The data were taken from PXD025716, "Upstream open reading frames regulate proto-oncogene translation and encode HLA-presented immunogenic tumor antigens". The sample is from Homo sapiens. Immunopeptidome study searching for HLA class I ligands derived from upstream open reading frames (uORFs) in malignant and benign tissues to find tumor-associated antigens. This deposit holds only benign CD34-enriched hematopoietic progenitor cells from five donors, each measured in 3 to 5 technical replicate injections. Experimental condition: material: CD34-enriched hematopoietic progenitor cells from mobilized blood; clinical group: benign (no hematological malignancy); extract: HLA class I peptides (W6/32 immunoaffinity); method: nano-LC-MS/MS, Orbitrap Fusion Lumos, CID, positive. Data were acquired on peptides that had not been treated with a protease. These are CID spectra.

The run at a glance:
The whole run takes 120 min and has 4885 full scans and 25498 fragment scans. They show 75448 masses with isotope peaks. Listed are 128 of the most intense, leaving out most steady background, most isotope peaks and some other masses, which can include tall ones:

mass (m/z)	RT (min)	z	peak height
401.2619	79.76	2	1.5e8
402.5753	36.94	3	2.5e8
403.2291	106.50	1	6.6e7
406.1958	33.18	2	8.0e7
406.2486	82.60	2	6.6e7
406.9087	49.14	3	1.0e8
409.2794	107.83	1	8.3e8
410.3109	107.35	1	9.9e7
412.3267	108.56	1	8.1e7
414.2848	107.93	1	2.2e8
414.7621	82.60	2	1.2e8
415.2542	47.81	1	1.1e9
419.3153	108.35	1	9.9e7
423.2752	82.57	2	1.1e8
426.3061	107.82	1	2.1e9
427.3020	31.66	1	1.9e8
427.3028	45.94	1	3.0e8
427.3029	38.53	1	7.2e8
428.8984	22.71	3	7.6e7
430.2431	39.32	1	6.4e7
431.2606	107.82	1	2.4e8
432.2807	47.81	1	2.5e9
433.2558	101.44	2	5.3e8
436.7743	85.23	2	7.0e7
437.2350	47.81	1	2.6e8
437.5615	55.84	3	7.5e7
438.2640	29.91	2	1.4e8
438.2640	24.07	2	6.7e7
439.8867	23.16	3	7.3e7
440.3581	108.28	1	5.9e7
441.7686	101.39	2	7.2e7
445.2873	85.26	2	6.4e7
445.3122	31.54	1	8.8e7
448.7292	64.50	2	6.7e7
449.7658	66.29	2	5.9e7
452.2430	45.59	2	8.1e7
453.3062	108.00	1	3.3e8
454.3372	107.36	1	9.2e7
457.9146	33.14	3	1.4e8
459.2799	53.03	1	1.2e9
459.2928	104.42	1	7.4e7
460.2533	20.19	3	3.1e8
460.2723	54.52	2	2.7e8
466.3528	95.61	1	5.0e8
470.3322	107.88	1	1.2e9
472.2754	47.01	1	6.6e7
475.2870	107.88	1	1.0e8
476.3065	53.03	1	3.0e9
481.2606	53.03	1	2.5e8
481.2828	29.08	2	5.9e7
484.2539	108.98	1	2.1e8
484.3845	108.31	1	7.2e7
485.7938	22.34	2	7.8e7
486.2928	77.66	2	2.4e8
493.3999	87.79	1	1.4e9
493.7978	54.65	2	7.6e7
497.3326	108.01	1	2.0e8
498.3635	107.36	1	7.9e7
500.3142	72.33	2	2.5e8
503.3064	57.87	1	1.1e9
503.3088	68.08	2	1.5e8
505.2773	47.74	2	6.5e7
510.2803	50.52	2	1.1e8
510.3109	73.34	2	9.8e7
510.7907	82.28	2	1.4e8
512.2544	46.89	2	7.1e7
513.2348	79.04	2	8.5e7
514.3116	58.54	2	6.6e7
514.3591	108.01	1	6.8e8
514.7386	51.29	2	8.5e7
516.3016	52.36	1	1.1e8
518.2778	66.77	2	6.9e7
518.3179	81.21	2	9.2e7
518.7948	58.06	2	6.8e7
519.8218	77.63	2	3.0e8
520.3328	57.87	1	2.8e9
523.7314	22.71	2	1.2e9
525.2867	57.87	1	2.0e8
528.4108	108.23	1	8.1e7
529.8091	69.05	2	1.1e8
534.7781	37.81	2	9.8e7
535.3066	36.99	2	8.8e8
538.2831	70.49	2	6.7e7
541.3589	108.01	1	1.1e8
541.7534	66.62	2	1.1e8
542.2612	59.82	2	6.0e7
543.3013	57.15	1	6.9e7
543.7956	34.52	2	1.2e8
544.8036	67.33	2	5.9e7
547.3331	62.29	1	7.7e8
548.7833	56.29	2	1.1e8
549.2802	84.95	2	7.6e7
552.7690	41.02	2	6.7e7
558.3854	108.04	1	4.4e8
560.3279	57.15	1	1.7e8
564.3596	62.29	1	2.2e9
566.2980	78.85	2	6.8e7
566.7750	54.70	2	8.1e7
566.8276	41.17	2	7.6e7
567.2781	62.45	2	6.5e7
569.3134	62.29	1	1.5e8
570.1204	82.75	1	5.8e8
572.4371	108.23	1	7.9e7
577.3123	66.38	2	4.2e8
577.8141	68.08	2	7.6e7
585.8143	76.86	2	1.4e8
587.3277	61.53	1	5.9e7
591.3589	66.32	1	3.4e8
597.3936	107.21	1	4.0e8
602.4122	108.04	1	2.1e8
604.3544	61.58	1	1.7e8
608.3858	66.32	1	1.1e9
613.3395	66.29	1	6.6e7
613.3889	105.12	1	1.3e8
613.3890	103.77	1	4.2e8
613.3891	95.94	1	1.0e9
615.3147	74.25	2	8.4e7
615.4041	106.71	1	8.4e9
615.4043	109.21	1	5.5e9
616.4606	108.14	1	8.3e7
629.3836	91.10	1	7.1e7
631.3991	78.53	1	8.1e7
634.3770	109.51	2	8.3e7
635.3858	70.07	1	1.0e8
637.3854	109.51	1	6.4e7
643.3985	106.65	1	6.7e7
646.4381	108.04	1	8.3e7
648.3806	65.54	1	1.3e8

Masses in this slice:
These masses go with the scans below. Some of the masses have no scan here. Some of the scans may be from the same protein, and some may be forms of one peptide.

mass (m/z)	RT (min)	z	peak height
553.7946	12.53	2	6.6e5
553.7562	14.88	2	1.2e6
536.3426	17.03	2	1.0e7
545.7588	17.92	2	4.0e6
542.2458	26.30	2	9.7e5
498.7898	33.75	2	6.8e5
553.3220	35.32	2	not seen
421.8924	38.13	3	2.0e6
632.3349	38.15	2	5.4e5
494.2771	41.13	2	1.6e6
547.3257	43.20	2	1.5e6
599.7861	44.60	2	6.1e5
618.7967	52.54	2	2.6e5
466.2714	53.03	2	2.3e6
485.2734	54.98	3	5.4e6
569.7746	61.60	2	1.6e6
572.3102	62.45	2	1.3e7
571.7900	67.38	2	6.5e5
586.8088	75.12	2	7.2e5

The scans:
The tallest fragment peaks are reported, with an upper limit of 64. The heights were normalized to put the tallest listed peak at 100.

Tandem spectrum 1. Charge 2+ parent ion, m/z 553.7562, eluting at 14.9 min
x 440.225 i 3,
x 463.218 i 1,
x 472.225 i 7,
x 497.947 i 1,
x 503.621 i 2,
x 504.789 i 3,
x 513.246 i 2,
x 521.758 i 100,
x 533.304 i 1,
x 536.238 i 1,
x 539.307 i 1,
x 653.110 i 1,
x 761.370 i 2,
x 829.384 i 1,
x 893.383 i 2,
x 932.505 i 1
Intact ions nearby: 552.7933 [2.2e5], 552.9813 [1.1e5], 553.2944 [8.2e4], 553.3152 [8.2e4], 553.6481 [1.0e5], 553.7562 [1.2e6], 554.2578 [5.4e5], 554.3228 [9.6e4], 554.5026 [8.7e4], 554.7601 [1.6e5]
Possible identities:
1. GRYSRSAM(ox)Y (prob. 0.90)
Peak labels:
b8++	463.218
prec-CH4SO++	521.758
b7-NH3+	761.370
y7-CH4SO+	829.384
y7+	893.383

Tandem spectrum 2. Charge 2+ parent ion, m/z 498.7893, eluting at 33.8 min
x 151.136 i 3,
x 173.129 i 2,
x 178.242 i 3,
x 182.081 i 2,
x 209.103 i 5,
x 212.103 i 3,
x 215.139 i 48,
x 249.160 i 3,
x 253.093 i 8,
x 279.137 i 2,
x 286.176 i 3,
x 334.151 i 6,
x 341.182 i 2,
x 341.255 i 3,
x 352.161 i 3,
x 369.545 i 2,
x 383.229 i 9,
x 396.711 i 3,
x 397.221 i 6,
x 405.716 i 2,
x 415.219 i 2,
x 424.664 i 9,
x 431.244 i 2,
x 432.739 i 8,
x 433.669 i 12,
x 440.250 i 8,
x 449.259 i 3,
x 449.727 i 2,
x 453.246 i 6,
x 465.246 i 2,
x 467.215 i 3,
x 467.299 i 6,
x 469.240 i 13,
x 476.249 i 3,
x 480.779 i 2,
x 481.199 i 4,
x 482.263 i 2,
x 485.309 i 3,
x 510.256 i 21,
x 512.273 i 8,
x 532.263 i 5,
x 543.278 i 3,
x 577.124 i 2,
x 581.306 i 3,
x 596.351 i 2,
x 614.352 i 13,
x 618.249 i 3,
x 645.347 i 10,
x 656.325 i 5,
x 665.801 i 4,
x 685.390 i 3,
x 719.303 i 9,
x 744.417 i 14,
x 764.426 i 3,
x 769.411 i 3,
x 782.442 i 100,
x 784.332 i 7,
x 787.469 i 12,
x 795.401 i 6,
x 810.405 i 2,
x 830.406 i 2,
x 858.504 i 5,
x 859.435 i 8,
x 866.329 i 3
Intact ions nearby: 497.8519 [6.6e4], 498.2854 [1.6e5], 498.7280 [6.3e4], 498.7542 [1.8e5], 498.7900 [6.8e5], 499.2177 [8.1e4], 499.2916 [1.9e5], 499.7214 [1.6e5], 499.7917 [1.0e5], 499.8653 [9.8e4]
Possible identities:
1. KVLGSEPAPV (prob. 0.99)
Peak labels:
y2+	215.139
y3+	286.176
b3+	341.255
y4+	383.229
b9-H2O++	431.244
b9++	440.250
b5-H2O+	467.299
b5+	485.309
y5+	512.273
b6+	614.352
y7+	656.325
b8-H2O+	764.426
y8+	769.411
b8+	782.442

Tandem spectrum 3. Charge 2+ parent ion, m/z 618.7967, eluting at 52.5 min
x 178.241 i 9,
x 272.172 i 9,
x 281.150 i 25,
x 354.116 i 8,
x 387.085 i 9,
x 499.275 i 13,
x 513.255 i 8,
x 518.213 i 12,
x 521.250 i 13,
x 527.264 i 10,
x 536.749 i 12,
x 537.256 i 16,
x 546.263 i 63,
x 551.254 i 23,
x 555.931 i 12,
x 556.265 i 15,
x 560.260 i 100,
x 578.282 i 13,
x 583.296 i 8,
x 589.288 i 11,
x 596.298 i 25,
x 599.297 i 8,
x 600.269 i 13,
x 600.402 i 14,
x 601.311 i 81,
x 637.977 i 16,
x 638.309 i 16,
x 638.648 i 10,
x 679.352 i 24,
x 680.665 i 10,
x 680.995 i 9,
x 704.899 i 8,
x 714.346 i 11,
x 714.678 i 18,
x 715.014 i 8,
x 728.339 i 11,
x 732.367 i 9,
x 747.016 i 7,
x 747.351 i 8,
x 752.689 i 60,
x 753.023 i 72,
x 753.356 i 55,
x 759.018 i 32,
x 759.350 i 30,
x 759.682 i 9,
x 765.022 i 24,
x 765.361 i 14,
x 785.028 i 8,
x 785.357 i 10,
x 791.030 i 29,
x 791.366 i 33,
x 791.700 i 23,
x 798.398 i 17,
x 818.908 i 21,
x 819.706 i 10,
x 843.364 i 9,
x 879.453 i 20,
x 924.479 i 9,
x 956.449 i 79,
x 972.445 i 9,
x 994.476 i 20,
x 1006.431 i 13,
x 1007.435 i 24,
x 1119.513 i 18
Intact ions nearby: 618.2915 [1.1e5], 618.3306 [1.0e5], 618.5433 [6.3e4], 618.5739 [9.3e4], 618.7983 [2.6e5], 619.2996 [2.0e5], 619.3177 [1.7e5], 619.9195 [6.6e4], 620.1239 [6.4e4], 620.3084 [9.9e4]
Possible identities:
1. FQSHVEDLYV (prob. 0.75)
Peak labels:
y2+	281.150
y9-NH3++	536.749
b9-H2O++	551.254
b9++	560.260
b5+	599.297
y5+	638.309
b6+	728.339
b7+	843.364
b8+	956.449
b9+	1119.513

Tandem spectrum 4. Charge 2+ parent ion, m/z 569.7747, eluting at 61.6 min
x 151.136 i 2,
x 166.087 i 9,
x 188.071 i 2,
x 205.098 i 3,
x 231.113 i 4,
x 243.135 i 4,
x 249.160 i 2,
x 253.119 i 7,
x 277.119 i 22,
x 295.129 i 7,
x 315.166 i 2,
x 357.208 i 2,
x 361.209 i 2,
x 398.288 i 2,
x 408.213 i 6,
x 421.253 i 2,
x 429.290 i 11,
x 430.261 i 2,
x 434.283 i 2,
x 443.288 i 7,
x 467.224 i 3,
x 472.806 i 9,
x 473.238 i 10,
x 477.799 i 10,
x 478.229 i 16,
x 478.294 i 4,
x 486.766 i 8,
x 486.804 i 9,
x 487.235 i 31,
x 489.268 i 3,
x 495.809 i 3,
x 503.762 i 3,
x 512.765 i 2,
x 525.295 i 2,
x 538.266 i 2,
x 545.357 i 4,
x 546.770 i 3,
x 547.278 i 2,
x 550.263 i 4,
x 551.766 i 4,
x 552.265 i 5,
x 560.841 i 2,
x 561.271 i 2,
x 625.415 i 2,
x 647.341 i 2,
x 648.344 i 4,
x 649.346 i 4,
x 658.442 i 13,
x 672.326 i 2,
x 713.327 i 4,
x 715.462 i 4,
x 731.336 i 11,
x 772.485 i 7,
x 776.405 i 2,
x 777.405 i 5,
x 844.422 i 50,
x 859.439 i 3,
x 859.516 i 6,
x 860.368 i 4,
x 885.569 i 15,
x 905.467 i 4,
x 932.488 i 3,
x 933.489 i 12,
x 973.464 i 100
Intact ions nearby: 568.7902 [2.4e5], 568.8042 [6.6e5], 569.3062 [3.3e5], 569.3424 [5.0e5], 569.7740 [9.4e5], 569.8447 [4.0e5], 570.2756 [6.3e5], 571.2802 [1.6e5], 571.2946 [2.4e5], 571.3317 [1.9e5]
Possible identities:
1. SEHLTYLEF (prob. 0.99)
Peak labels:
y1+	166.087
internal-LE	243.135
y2-H2O+	277.119
y2+	295.129
y3+	408.213
b4+	467.224
b8-H2O++	478.229
b8++	487.235
b5-H2O+	550.263
y5+	672.326
b6-H2O+	713.327
b6+	731.336
b7+	844.422
b8+	973.464

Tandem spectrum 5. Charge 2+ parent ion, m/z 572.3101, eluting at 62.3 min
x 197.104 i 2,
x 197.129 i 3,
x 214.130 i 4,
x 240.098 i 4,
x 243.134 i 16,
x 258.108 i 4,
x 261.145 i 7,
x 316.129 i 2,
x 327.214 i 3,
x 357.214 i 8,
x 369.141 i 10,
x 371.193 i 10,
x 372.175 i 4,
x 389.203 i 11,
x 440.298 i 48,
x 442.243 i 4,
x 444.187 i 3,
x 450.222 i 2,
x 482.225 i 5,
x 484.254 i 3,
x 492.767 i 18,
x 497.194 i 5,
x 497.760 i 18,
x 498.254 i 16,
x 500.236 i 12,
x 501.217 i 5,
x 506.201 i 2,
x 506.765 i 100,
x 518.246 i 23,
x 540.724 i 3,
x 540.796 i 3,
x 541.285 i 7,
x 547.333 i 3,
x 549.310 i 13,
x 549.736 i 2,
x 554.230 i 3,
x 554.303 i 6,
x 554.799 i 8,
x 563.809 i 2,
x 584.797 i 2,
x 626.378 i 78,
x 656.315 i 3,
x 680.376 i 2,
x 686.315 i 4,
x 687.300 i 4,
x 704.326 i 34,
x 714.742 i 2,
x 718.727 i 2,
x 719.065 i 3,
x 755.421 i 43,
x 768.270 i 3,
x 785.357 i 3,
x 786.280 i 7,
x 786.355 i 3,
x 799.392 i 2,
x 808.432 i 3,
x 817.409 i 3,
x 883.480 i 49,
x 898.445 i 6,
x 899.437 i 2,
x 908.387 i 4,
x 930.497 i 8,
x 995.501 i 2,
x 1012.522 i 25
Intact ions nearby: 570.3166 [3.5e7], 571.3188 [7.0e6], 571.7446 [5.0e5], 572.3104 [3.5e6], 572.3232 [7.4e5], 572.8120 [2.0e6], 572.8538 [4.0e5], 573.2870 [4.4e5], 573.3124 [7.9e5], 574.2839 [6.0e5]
Possible identities:
1. GRLLWEQEL (prob. 0.99)
Peak labels:
b2-NH3+	197.104
b2+	214.130
internal-EQ-H2O	240.098
y2-H2O+	243.134
internal-EQ	258.108
y2+	261.145
internal-WE	316.129
b3+	327.214
y3-H2O+	371.193
y3-NH3+	372.175
y3+	389.203
b4+	440.298
b7++	442.243
internal-WEQ	444.187
b8-H2O++	497.760
b8-NH3++	498.254
y4-H2O+	500.236
y4-NH3+	501.217
b8++	506.765
y4+	518.246
b5+	626.378
y5-H2O+	686.315
y5-NH3+	687.300
y5+	704.326
b6+	755.421
y6-H2O+	799.392
y6+	817.409
b7+	883.480
y7+	930.497
b8-NH3+	995.501
b8+	1012.522

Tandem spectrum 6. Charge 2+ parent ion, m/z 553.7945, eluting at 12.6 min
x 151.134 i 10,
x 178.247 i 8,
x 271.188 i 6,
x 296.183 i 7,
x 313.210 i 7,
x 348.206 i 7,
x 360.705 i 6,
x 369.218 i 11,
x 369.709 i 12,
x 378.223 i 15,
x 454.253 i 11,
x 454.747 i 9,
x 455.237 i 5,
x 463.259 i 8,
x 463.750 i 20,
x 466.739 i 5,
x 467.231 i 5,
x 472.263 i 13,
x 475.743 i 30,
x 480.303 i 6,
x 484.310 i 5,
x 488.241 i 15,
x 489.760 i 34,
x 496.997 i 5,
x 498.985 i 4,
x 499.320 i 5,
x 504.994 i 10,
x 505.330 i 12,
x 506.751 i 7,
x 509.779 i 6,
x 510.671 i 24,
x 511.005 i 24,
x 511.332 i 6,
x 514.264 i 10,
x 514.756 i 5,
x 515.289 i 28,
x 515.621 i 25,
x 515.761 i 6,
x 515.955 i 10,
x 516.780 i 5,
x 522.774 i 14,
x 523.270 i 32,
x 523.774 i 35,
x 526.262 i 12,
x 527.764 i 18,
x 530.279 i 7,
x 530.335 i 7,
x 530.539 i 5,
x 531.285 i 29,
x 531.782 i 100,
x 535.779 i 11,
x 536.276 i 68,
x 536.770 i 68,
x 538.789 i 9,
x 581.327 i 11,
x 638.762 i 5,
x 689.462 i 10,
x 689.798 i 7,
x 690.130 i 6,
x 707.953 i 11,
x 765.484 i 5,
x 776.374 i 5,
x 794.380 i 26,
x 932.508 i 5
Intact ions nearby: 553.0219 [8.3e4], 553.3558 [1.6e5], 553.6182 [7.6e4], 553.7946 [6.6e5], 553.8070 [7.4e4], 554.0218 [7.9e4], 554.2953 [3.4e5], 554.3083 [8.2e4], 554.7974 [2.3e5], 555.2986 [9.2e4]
Possible identities:
1. RRGPNRTSY (prob. 0.99)
Peak labels:
b2-NH3+	296.183
b2+	313.210
b6-NH3++	360.705
b6++	369.218
b8-H2O++	454.253
b8-NH3++	454.747
b8++	463.259
y8-H2O++	466.739
y8-NH3++	467.231
y8++	475.743
y4+	526.262
b5+	581.327
y7-H2O+	776.374
y7+	794.380

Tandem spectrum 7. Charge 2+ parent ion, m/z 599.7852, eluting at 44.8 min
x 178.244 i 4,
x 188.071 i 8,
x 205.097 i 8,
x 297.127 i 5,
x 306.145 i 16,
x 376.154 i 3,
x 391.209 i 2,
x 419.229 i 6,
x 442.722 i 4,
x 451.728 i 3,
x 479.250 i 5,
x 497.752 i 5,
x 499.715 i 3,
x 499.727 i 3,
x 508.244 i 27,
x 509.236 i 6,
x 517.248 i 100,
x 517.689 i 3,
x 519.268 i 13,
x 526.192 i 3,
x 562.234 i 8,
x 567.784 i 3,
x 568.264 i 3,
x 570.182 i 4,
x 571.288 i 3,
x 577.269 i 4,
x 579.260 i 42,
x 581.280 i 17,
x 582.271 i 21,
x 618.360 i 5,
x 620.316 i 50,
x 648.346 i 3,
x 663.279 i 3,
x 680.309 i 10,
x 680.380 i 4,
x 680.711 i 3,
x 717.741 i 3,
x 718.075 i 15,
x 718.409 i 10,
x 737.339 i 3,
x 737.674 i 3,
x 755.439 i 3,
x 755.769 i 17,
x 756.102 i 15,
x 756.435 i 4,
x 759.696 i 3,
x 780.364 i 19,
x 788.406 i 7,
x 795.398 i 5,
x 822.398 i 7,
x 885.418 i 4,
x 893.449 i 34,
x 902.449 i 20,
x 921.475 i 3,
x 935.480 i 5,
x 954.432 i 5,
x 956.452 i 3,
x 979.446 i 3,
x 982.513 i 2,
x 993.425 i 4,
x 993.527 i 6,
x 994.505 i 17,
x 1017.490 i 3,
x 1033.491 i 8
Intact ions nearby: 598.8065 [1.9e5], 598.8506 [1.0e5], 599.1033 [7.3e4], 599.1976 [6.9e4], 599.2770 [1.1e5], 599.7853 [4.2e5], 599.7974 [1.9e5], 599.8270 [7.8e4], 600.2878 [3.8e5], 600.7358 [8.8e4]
Possible identities:
1. RYAQTPANMF (prob. 0.99)
Peak labels:
y2+	297.127
b3+	391.209
b8-H2O++	442.722
b8++	451.728
b9-H2O++	508.244
b9++	517.248
b4+	519.268
y5-NH3+	562.234
y5+	579.260
b5+	620.316
y6-NH3+	663.279
y6+	680.309
b7+	788.406
b8-NH3+	885.418
b8+	902.449
b9+	1033.491
Likely interfering peptide: SEAAHQGVITW/2 at m/z 599.80, with y1+ 205.097, y2+ 306.145, y3+ 419.229, b8+ 780.364, b9+ 893.449, y9+ 982.513

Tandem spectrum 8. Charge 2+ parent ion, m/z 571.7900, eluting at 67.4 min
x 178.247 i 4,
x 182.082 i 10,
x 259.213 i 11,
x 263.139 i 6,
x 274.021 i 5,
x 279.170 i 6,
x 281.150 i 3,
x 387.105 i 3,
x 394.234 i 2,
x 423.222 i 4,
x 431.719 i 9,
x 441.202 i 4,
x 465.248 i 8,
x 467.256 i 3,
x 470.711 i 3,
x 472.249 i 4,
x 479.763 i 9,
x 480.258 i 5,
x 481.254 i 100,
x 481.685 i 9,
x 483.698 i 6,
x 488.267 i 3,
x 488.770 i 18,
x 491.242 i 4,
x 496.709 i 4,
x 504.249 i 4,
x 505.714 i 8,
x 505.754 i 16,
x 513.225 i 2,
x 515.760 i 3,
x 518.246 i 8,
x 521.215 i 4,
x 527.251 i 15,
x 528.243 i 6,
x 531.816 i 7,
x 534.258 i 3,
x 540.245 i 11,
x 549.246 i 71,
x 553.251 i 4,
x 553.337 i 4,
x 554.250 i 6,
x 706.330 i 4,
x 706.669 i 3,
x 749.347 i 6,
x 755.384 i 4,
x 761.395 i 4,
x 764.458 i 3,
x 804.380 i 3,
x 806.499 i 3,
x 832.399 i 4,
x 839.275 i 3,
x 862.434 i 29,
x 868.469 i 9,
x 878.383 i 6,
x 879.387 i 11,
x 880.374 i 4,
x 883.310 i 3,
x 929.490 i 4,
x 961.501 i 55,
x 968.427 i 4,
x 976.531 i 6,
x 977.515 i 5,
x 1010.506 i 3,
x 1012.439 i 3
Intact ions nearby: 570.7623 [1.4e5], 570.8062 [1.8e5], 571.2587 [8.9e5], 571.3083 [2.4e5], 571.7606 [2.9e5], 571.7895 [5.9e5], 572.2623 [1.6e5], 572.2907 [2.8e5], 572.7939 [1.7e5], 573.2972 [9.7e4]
Possible identities:
1. QELYSQLVY (prob. 0.85)
2. KDEGTAFLVY (prob. 0.05)
Different peptides fit this precursor.
Peak labels for the first candidate:
y1+	182.082
y2-H2O+	263.139
y2+	281.150
y3+	394.234
b4+	534.258
b6+	749.347
b7+	862.434
b8+	961.501

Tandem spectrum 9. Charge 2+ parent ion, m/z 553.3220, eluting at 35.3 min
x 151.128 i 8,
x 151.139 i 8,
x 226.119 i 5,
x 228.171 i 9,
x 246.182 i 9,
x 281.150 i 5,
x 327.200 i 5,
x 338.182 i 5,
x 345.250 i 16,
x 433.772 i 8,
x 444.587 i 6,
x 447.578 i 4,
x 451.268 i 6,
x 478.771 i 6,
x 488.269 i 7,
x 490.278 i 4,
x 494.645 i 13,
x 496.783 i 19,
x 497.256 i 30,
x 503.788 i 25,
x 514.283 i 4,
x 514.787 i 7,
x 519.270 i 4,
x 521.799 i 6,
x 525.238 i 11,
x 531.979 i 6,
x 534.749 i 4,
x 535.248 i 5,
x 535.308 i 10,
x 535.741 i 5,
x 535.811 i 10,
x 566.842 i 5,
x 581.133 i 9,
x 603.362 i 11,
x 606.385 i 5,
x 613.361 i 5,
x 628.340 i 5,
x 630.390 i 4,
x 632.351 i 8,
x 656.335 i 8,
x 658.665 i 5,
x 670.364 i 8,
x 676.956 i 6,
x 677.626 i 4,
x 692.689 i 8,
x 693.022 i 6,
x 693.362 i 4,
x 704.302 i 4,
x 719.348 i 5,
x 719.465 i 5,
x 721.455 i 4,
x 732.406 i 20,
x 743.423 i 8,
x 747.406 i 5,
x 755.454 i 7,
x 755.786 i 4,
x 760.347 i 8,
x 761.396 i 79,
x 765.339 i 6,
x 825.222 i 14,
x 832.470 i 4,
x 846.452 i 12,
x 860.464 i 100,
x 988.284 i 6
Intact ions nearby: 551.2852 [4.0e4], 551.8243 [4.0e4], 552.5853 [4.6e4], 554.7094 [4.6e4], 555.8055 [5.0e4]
Possible identities:
1. YRAQLEVKV (prob. 0.99)
Peak labels:
y2-H2O+	228.171
y2+	246.182
y3+	345.250
b4+	519.270
b5+	632.351
b6+	761.396
a7+	832.470
b7+	860.464

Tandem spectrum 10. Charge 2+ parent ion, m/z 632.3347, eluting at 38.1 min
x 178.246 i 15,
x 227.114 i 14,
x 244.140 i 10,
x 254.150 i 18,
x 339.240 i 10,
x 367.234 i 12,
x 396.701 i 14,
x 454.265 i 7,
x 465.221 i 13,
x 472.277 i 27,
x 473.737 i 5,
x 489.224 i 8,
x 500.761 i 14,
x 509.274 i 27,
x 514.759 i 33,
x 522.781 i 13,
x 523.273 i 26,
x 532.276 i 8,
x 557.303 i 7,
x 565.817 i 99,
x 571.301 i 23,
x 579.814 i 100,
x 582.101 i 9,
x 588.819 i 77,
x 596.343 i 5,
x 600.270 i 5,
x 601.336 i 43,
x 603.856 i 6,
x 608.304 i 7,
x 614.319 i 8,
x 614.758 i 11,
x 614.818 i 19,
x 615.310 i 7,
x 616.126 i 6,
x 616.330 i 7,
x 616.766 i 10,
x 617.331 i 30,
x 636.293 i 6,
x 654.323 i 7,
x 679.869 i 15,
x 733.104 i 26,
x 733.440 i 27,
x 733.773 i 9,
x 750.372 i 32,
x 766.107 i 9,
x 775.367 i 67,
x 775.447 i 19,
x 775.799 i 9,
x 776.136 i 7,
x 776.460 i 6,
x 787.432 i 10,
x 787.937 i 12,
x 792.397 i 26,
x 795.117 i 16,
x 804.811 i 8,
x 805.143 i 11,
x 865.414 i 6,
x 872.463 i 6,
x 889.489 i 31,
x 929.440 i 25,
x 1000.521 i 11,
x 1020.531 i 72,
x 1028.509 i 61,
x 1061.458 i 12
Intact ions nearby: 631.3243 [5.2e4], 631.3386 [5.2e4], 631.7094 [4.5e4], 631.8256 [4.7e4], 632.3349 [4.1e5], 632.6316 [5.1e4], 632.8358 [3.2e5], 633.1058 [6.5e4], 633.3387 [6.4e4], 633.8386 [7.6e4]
Possible identities:
1. SRMNFRPGVLS (prob. 0.99)
Peak labels:
b2-NH3+	227.114
b2+	244.140
internal-PGV	254.150
internal-PGVL	367.234
b6++	396.701
y5-H2O+	454.265
b8-NH3++	465.221
y5+	472.277
b8++	473.737
b4+	489.224
b9-NH3++	514.759
b9++	523.273
b10-NH3++	571.301
b10++	579.814
y10++	588.819
b5+	636.293
b6-NH3+	775.367
y7+	775.447
b6+	792.397
y8-NH3+	872.463
y8+	889.489
b8-NH3+	929.440
y9+	1020.531
b9-NH3+	1028.509

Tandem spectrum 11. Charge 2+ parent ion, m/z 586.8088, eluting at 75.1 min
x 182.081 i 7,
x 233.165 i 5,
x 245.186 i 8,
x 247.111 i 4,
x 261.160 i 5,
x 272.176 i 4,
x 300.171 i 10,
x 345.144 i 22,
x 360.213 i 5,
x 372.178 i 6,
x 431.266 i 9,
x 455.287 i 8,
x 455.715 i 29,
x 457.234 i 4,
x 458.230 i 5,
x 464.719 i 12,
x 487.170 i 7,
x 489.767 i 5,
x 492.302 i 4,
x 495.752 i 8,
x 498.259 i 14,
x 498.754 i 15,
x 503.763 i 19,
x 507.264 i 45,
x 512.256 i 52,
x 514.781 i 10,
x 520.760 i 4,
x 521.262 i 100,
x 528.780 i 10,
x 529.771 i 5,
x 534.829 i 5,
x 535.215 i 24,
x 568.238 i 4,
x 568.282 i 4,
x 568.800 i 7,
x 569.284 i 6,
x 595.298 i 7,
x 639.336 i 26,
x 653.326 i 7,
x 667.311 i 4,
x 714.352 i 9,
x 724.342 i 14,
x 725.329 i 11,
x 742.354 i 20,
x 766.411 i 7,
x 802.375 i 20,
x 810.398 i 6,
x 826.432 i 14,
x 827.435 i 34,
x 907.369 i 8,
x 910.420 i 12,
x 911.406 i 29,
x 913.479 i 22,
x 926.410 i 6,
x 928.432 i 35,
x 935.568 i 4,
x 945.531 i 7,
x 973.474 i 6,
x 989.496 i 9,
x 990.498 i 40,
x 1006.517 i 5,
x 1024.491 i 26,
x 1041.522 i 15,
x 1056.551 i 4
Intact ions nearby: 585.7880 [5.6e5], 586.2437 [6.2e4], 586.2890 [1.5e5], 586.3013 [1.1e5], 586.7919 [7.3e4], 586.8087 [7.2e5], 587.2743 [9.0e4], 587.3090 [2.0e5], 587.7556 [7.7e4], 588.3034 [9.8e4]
Possible identities:
1. QYAHLEWLL (prob. 0.90)
Peak labels:
y2+	245.186
internal-WL-CO	272.176
internal-WL	300.171
y3+	431.266
b7-H2O++	455.715
b7++	464.719
b8-H2O++	512.256
b8++	521.262
b5-H2O+	595.298
b6-H2O+	724.342
b6-NH3+	725.329
b6+	742.354
b7-H2O+	910.420
b7-NH3+	911.406
b7+	928.432
b8-NH3+	1024.491
b8+	1041.522

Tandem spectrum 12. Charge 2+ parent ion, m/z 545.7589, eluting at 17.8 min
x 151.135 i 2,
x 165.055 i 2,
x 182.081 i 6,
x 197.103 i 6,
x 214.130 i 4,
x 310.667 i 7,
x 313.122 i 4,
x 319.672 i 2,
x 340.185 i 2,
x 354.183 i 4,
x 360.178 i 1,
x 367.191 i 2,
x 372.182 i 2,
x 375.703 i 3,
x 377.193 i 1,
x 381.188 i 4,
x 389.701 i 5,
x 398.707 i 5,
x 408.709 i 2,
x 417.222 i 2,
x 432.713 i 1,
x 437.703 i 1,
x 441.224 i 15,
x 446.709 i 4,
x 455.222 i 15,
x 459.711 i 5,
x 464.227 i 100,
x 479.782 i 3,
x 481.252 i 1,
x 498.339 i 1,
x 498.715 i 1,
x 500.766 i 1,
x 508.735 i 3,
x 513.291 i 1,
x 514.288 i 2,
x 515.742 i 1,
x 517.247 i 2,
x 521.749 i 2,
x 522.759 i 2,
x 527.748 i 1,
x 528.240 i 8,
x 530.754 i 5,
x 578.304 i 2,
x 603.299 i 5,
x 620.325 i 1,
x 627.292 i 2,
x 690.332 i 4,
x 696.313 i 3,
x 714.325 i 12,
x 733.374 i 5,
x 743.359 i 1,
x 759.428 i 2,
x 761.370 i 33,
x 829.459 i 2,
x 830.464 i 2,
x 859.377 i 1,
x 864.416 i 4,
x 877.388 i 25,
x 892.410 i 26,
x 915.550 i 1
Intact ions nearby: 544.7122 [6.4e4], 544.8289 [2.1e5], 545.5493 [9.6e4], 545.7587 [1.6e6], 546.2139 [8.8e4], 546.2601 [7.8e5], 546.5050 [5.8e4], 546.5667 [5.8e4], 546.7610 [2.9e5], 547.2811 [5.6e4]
Possible identities:
1. GRYSRSAMY (prob. 0.99)
Peak labels:
y1+	182.081
b2-NH3+	197.103
b2+	214.130
b5++	310.667
y2+	313.122
b6++	354.183
b3+	377.193
b7-NH3++	381.188
b7++	389.701
b8-NH3++	446.709
b8++	455.222
b4+	464.227
y8-NH3++	508.735
y8++	517.247
b5-NH3+	603.299
b5+	620.325
y5+	627.292
b6-NH3+	690.332
y6-H2O+	696.313
y6+	714.325
b7-NH3+	761.370
y7-H2O+	859.377
y7+	877.388
b8-NH3+	892.410

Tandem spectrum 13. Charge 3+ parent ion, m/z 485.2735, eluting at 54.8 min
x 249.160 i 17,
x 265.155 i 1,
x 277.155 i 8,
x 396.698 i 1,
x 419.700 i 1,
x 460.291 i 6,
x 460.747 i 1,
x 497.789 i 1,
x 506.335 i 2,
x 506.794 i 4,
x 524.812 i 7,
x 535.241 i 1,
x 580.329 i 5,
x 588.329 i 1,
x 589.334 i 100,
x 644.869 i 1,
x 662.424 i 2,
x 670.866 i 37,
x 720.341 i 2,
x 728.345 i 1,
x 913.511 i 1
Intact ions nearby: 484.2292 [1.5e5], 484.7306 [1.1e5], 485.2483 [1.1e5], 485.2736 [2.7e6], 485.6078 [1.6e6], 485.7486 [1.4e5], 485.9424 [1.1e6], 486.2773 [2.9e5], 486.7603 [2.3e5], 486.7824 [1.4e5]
Possible identities:
1. IYEETRGVLKVF (prob. 0.99)
Peak labels:
a2+	249.160
y2+	265.155
b2+	277.155
b6++	396.698
y8++	460.291
y4+	506.335
y9++	524.812
b4+	535.241
y10-H2O++	580.329
y10++	589.334
b11++	644.869
y6+	662.424
y11++	670.866

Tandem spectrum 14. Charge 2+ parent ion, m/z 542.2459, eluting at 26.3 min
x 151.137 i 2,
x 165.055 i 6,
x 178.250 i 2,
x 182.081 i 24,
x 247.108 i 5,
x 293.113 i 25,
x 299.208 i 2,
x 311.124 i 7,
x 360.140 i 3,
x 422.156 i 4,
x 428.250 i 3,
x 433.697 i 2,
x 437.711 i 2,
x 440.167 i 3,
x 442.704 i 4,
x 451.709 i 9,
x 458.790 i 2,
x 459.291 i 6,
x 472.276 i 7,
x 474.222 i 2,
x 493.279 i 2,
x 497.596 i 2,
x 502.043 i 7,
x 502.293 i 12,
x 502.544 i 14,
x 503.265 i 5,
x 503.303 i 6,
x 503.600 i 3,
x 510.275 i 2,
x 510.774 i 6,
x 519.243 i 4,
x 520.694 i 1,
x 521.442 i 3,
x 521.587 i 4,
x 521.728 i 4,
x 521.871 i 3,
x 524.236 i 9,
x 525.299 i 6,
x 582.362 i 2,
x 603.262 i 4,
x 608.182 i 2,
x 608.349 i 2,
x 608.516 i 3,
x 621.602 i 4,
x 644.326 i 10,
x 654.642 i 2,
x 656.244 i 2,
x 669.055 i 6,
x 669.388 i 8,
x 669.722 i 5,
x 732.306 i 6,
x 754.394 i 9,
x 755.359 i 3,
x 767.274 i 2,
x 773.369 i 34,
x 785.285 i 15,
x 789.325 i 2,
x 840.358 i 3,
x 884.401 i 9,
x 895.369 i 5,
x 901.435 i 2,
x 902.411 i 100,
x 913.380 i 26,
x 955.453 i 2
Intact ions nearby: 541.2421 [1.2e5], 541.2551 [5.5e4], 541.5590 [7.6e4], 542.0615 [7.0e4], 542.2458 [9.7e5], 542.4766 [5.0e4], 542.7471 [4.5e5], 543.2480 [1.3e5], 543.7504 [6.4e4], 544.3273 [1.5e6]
Possible identities:
1. GIKEDTEEY (prob. 0.99)
Peak labels:
y1+	182.081
y2-H2O+	293.113
b3+	299.208
y2+	311.124
internal-TEE	360.140
y3-H2O+	422.156
b4+	428.250
y3+	440.167
b8-H2O++	442.704
b8++	451.709
internal-KEDT	474.222
b6+	644.326
y5+	656.244
b7-H2O+	755.359
y6-H2O+	767.274
b7+	773.369
y6+	785.285
b8-H2O+	884.401
y7-H2O+	895.369
b8+	902.411
y7+	913.380

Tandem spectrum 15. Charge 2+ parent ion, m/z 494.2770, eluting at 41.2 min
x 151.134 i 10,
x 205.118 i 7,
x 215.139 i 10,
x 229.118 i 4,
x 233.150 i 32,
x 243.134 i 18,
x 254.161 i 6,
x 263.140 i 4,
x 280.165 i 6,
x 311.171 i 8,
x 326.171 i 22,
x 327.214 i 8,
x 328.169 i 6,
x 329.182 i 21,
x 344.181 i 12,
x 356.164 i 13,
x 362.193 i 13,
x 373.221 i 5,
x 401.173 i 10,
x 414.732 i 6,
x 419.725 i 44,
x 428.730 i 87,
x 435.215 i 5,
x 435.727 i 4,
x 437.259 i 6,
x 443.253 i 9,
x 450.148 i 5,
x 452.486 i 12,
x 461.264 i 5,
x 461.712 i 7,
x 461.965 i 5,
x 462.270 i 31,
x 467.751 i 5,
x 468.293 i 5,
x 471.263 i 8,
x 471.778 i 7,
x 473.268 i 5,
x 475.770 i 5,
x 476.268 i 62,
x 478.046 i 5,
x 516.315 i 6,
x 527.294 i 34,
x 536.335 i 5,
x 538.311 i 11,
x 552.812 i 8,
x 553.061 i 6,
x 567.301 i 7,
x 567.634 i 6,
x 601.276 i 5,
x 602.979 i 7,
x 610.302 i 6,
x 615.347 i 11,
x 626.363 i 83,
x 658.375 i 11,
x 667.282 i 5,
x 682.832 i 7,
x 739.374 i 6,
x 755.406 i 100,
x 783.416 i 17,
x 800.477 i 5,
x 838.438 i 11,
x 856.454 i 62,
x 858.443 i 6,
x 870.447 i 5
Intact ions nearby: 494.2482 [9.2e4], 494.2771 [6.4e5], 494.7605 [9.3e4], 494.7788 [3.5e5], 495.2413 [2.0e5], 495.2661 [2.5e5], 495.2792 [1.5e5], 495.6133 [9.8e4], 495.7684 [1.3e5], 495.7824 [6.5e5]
Possible identities:
1. GLRAEVETI (prob. 0.80)
2. LERQVETI (prob. 0.20)
Different peptides fit this precursor.
Peak labels for the first candidate:
y2-H2O+	215.139
internal-EV	229.118
y2+	233.150
b3+	327.214
y3-H2O+	344.181
y3+	362.193
b8-H2O++	419.725
b8++	428.730
y4-H2O+	443.253
y4+	461.264
b5+	527.294
b6+	626.363
b7+	755.406
b8-H2O+	838.438
b8+	856.454

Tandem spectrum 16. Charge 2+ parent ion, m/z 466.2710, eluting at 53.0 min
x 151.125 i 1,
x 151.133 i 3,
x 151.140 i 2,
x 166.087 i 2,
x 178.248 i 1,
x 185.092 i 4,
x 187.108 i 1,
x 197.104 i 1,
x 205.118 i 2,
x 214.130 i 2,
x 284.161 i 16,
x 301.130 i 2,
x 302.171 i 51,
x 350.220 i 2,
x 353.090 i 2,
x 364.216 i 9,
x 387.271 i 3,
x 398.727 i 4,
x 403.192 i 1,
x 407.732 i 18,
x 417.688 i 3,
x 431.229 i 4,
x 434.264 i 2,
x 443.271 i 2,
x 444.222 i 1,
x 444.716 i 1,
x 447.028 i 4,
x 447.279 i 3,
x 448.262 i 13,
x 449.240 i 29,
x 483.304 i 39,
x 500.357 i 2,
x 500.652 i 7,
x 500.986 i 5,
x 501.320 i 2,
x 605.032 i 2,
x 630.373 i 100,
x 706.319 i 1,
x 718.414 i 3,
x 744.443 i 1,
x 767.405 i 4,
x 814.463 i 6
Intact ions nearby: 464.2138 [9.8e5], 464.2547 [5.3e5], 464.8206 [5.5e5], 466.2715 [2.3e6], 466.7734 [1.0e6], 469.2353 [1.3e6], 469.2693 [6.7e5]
Possible identities:
1. GRIGVFPSV (prob. 0.99)
Peak labels:
internal-PS	185.092
y2-H2O+	187.108
b2-NH3+	197.104
y2+	205.118
b2+	214.130
y3-H2O+	284.161
y3+	302.171
b7++	364.216
b8-H2O++	398.727
b8++	407.732
y4-H2O+	431.229
y4+	449.240
b5+	483.304
b6+	630.373
y7+	718.414
b8+	814.463

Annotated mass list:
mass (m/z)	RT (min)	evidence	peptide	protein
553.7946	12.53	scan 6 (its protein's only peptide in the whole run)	RRGPNRTSY	TMEM39B (rests on one peptide)
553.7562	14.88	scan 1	GRYSRSAM(ox)Y	RPL6
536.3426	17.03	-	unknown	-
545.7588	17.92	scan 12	GRYSRSAMY	RPL6
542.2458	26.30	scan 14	GIKEDTEEY	HNRNPA3
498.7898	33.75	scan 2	KVLGSEPAPV	PLEKHO2
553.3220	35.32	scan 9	YRAQLEVKV	PLEKHO2
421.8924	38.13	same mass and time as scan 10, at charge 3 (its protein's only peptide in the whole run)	SRMNFRPGVLS	ITIH4 (rests on one peptide)
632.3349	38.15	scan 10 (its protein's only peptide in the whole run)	SRMNFRPGVLS	ITIH4 (rests on one peptide)
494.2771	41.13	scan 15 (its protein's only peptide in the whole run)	GLRAEVETI (uncertain)	GSDMD, if the peptide is right (rests on one peptide)
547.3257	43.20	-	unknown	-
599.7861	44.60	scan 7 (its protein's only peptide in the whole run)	RYAQTPANMF	RNASE2 (rests on one peptide)
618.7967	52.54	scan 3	FQSHVEDLYV (uncertain)	GTF2I, if the peptide is right
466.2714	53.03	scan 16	GRIGVFPSV	FCHSD2
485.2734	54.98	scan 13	IYEETRGVLKVF	H4C1
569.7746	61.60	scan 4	SEHLTYLEF	RASGRP1
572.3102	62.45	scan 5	GRLLWEQEL	WAS
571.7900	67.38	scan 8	QELYSQLVY	WAS
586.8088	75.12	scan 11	QYAHLEWLL	NRDE2

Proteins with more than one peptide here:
- Scans 2 and 9: 2 peptides of Pleckstrin homology domain-containing family O member 2 (PLEKHO2, Q8TD55). These scans cover residues 410-418 and 429-438 of its 490 residues.
- Scans 5 and 8: 2 peptides of Actin nucleation-promoting factor WAS (WAS, P42768). These scans cover residues 93-107 of its 502 residues.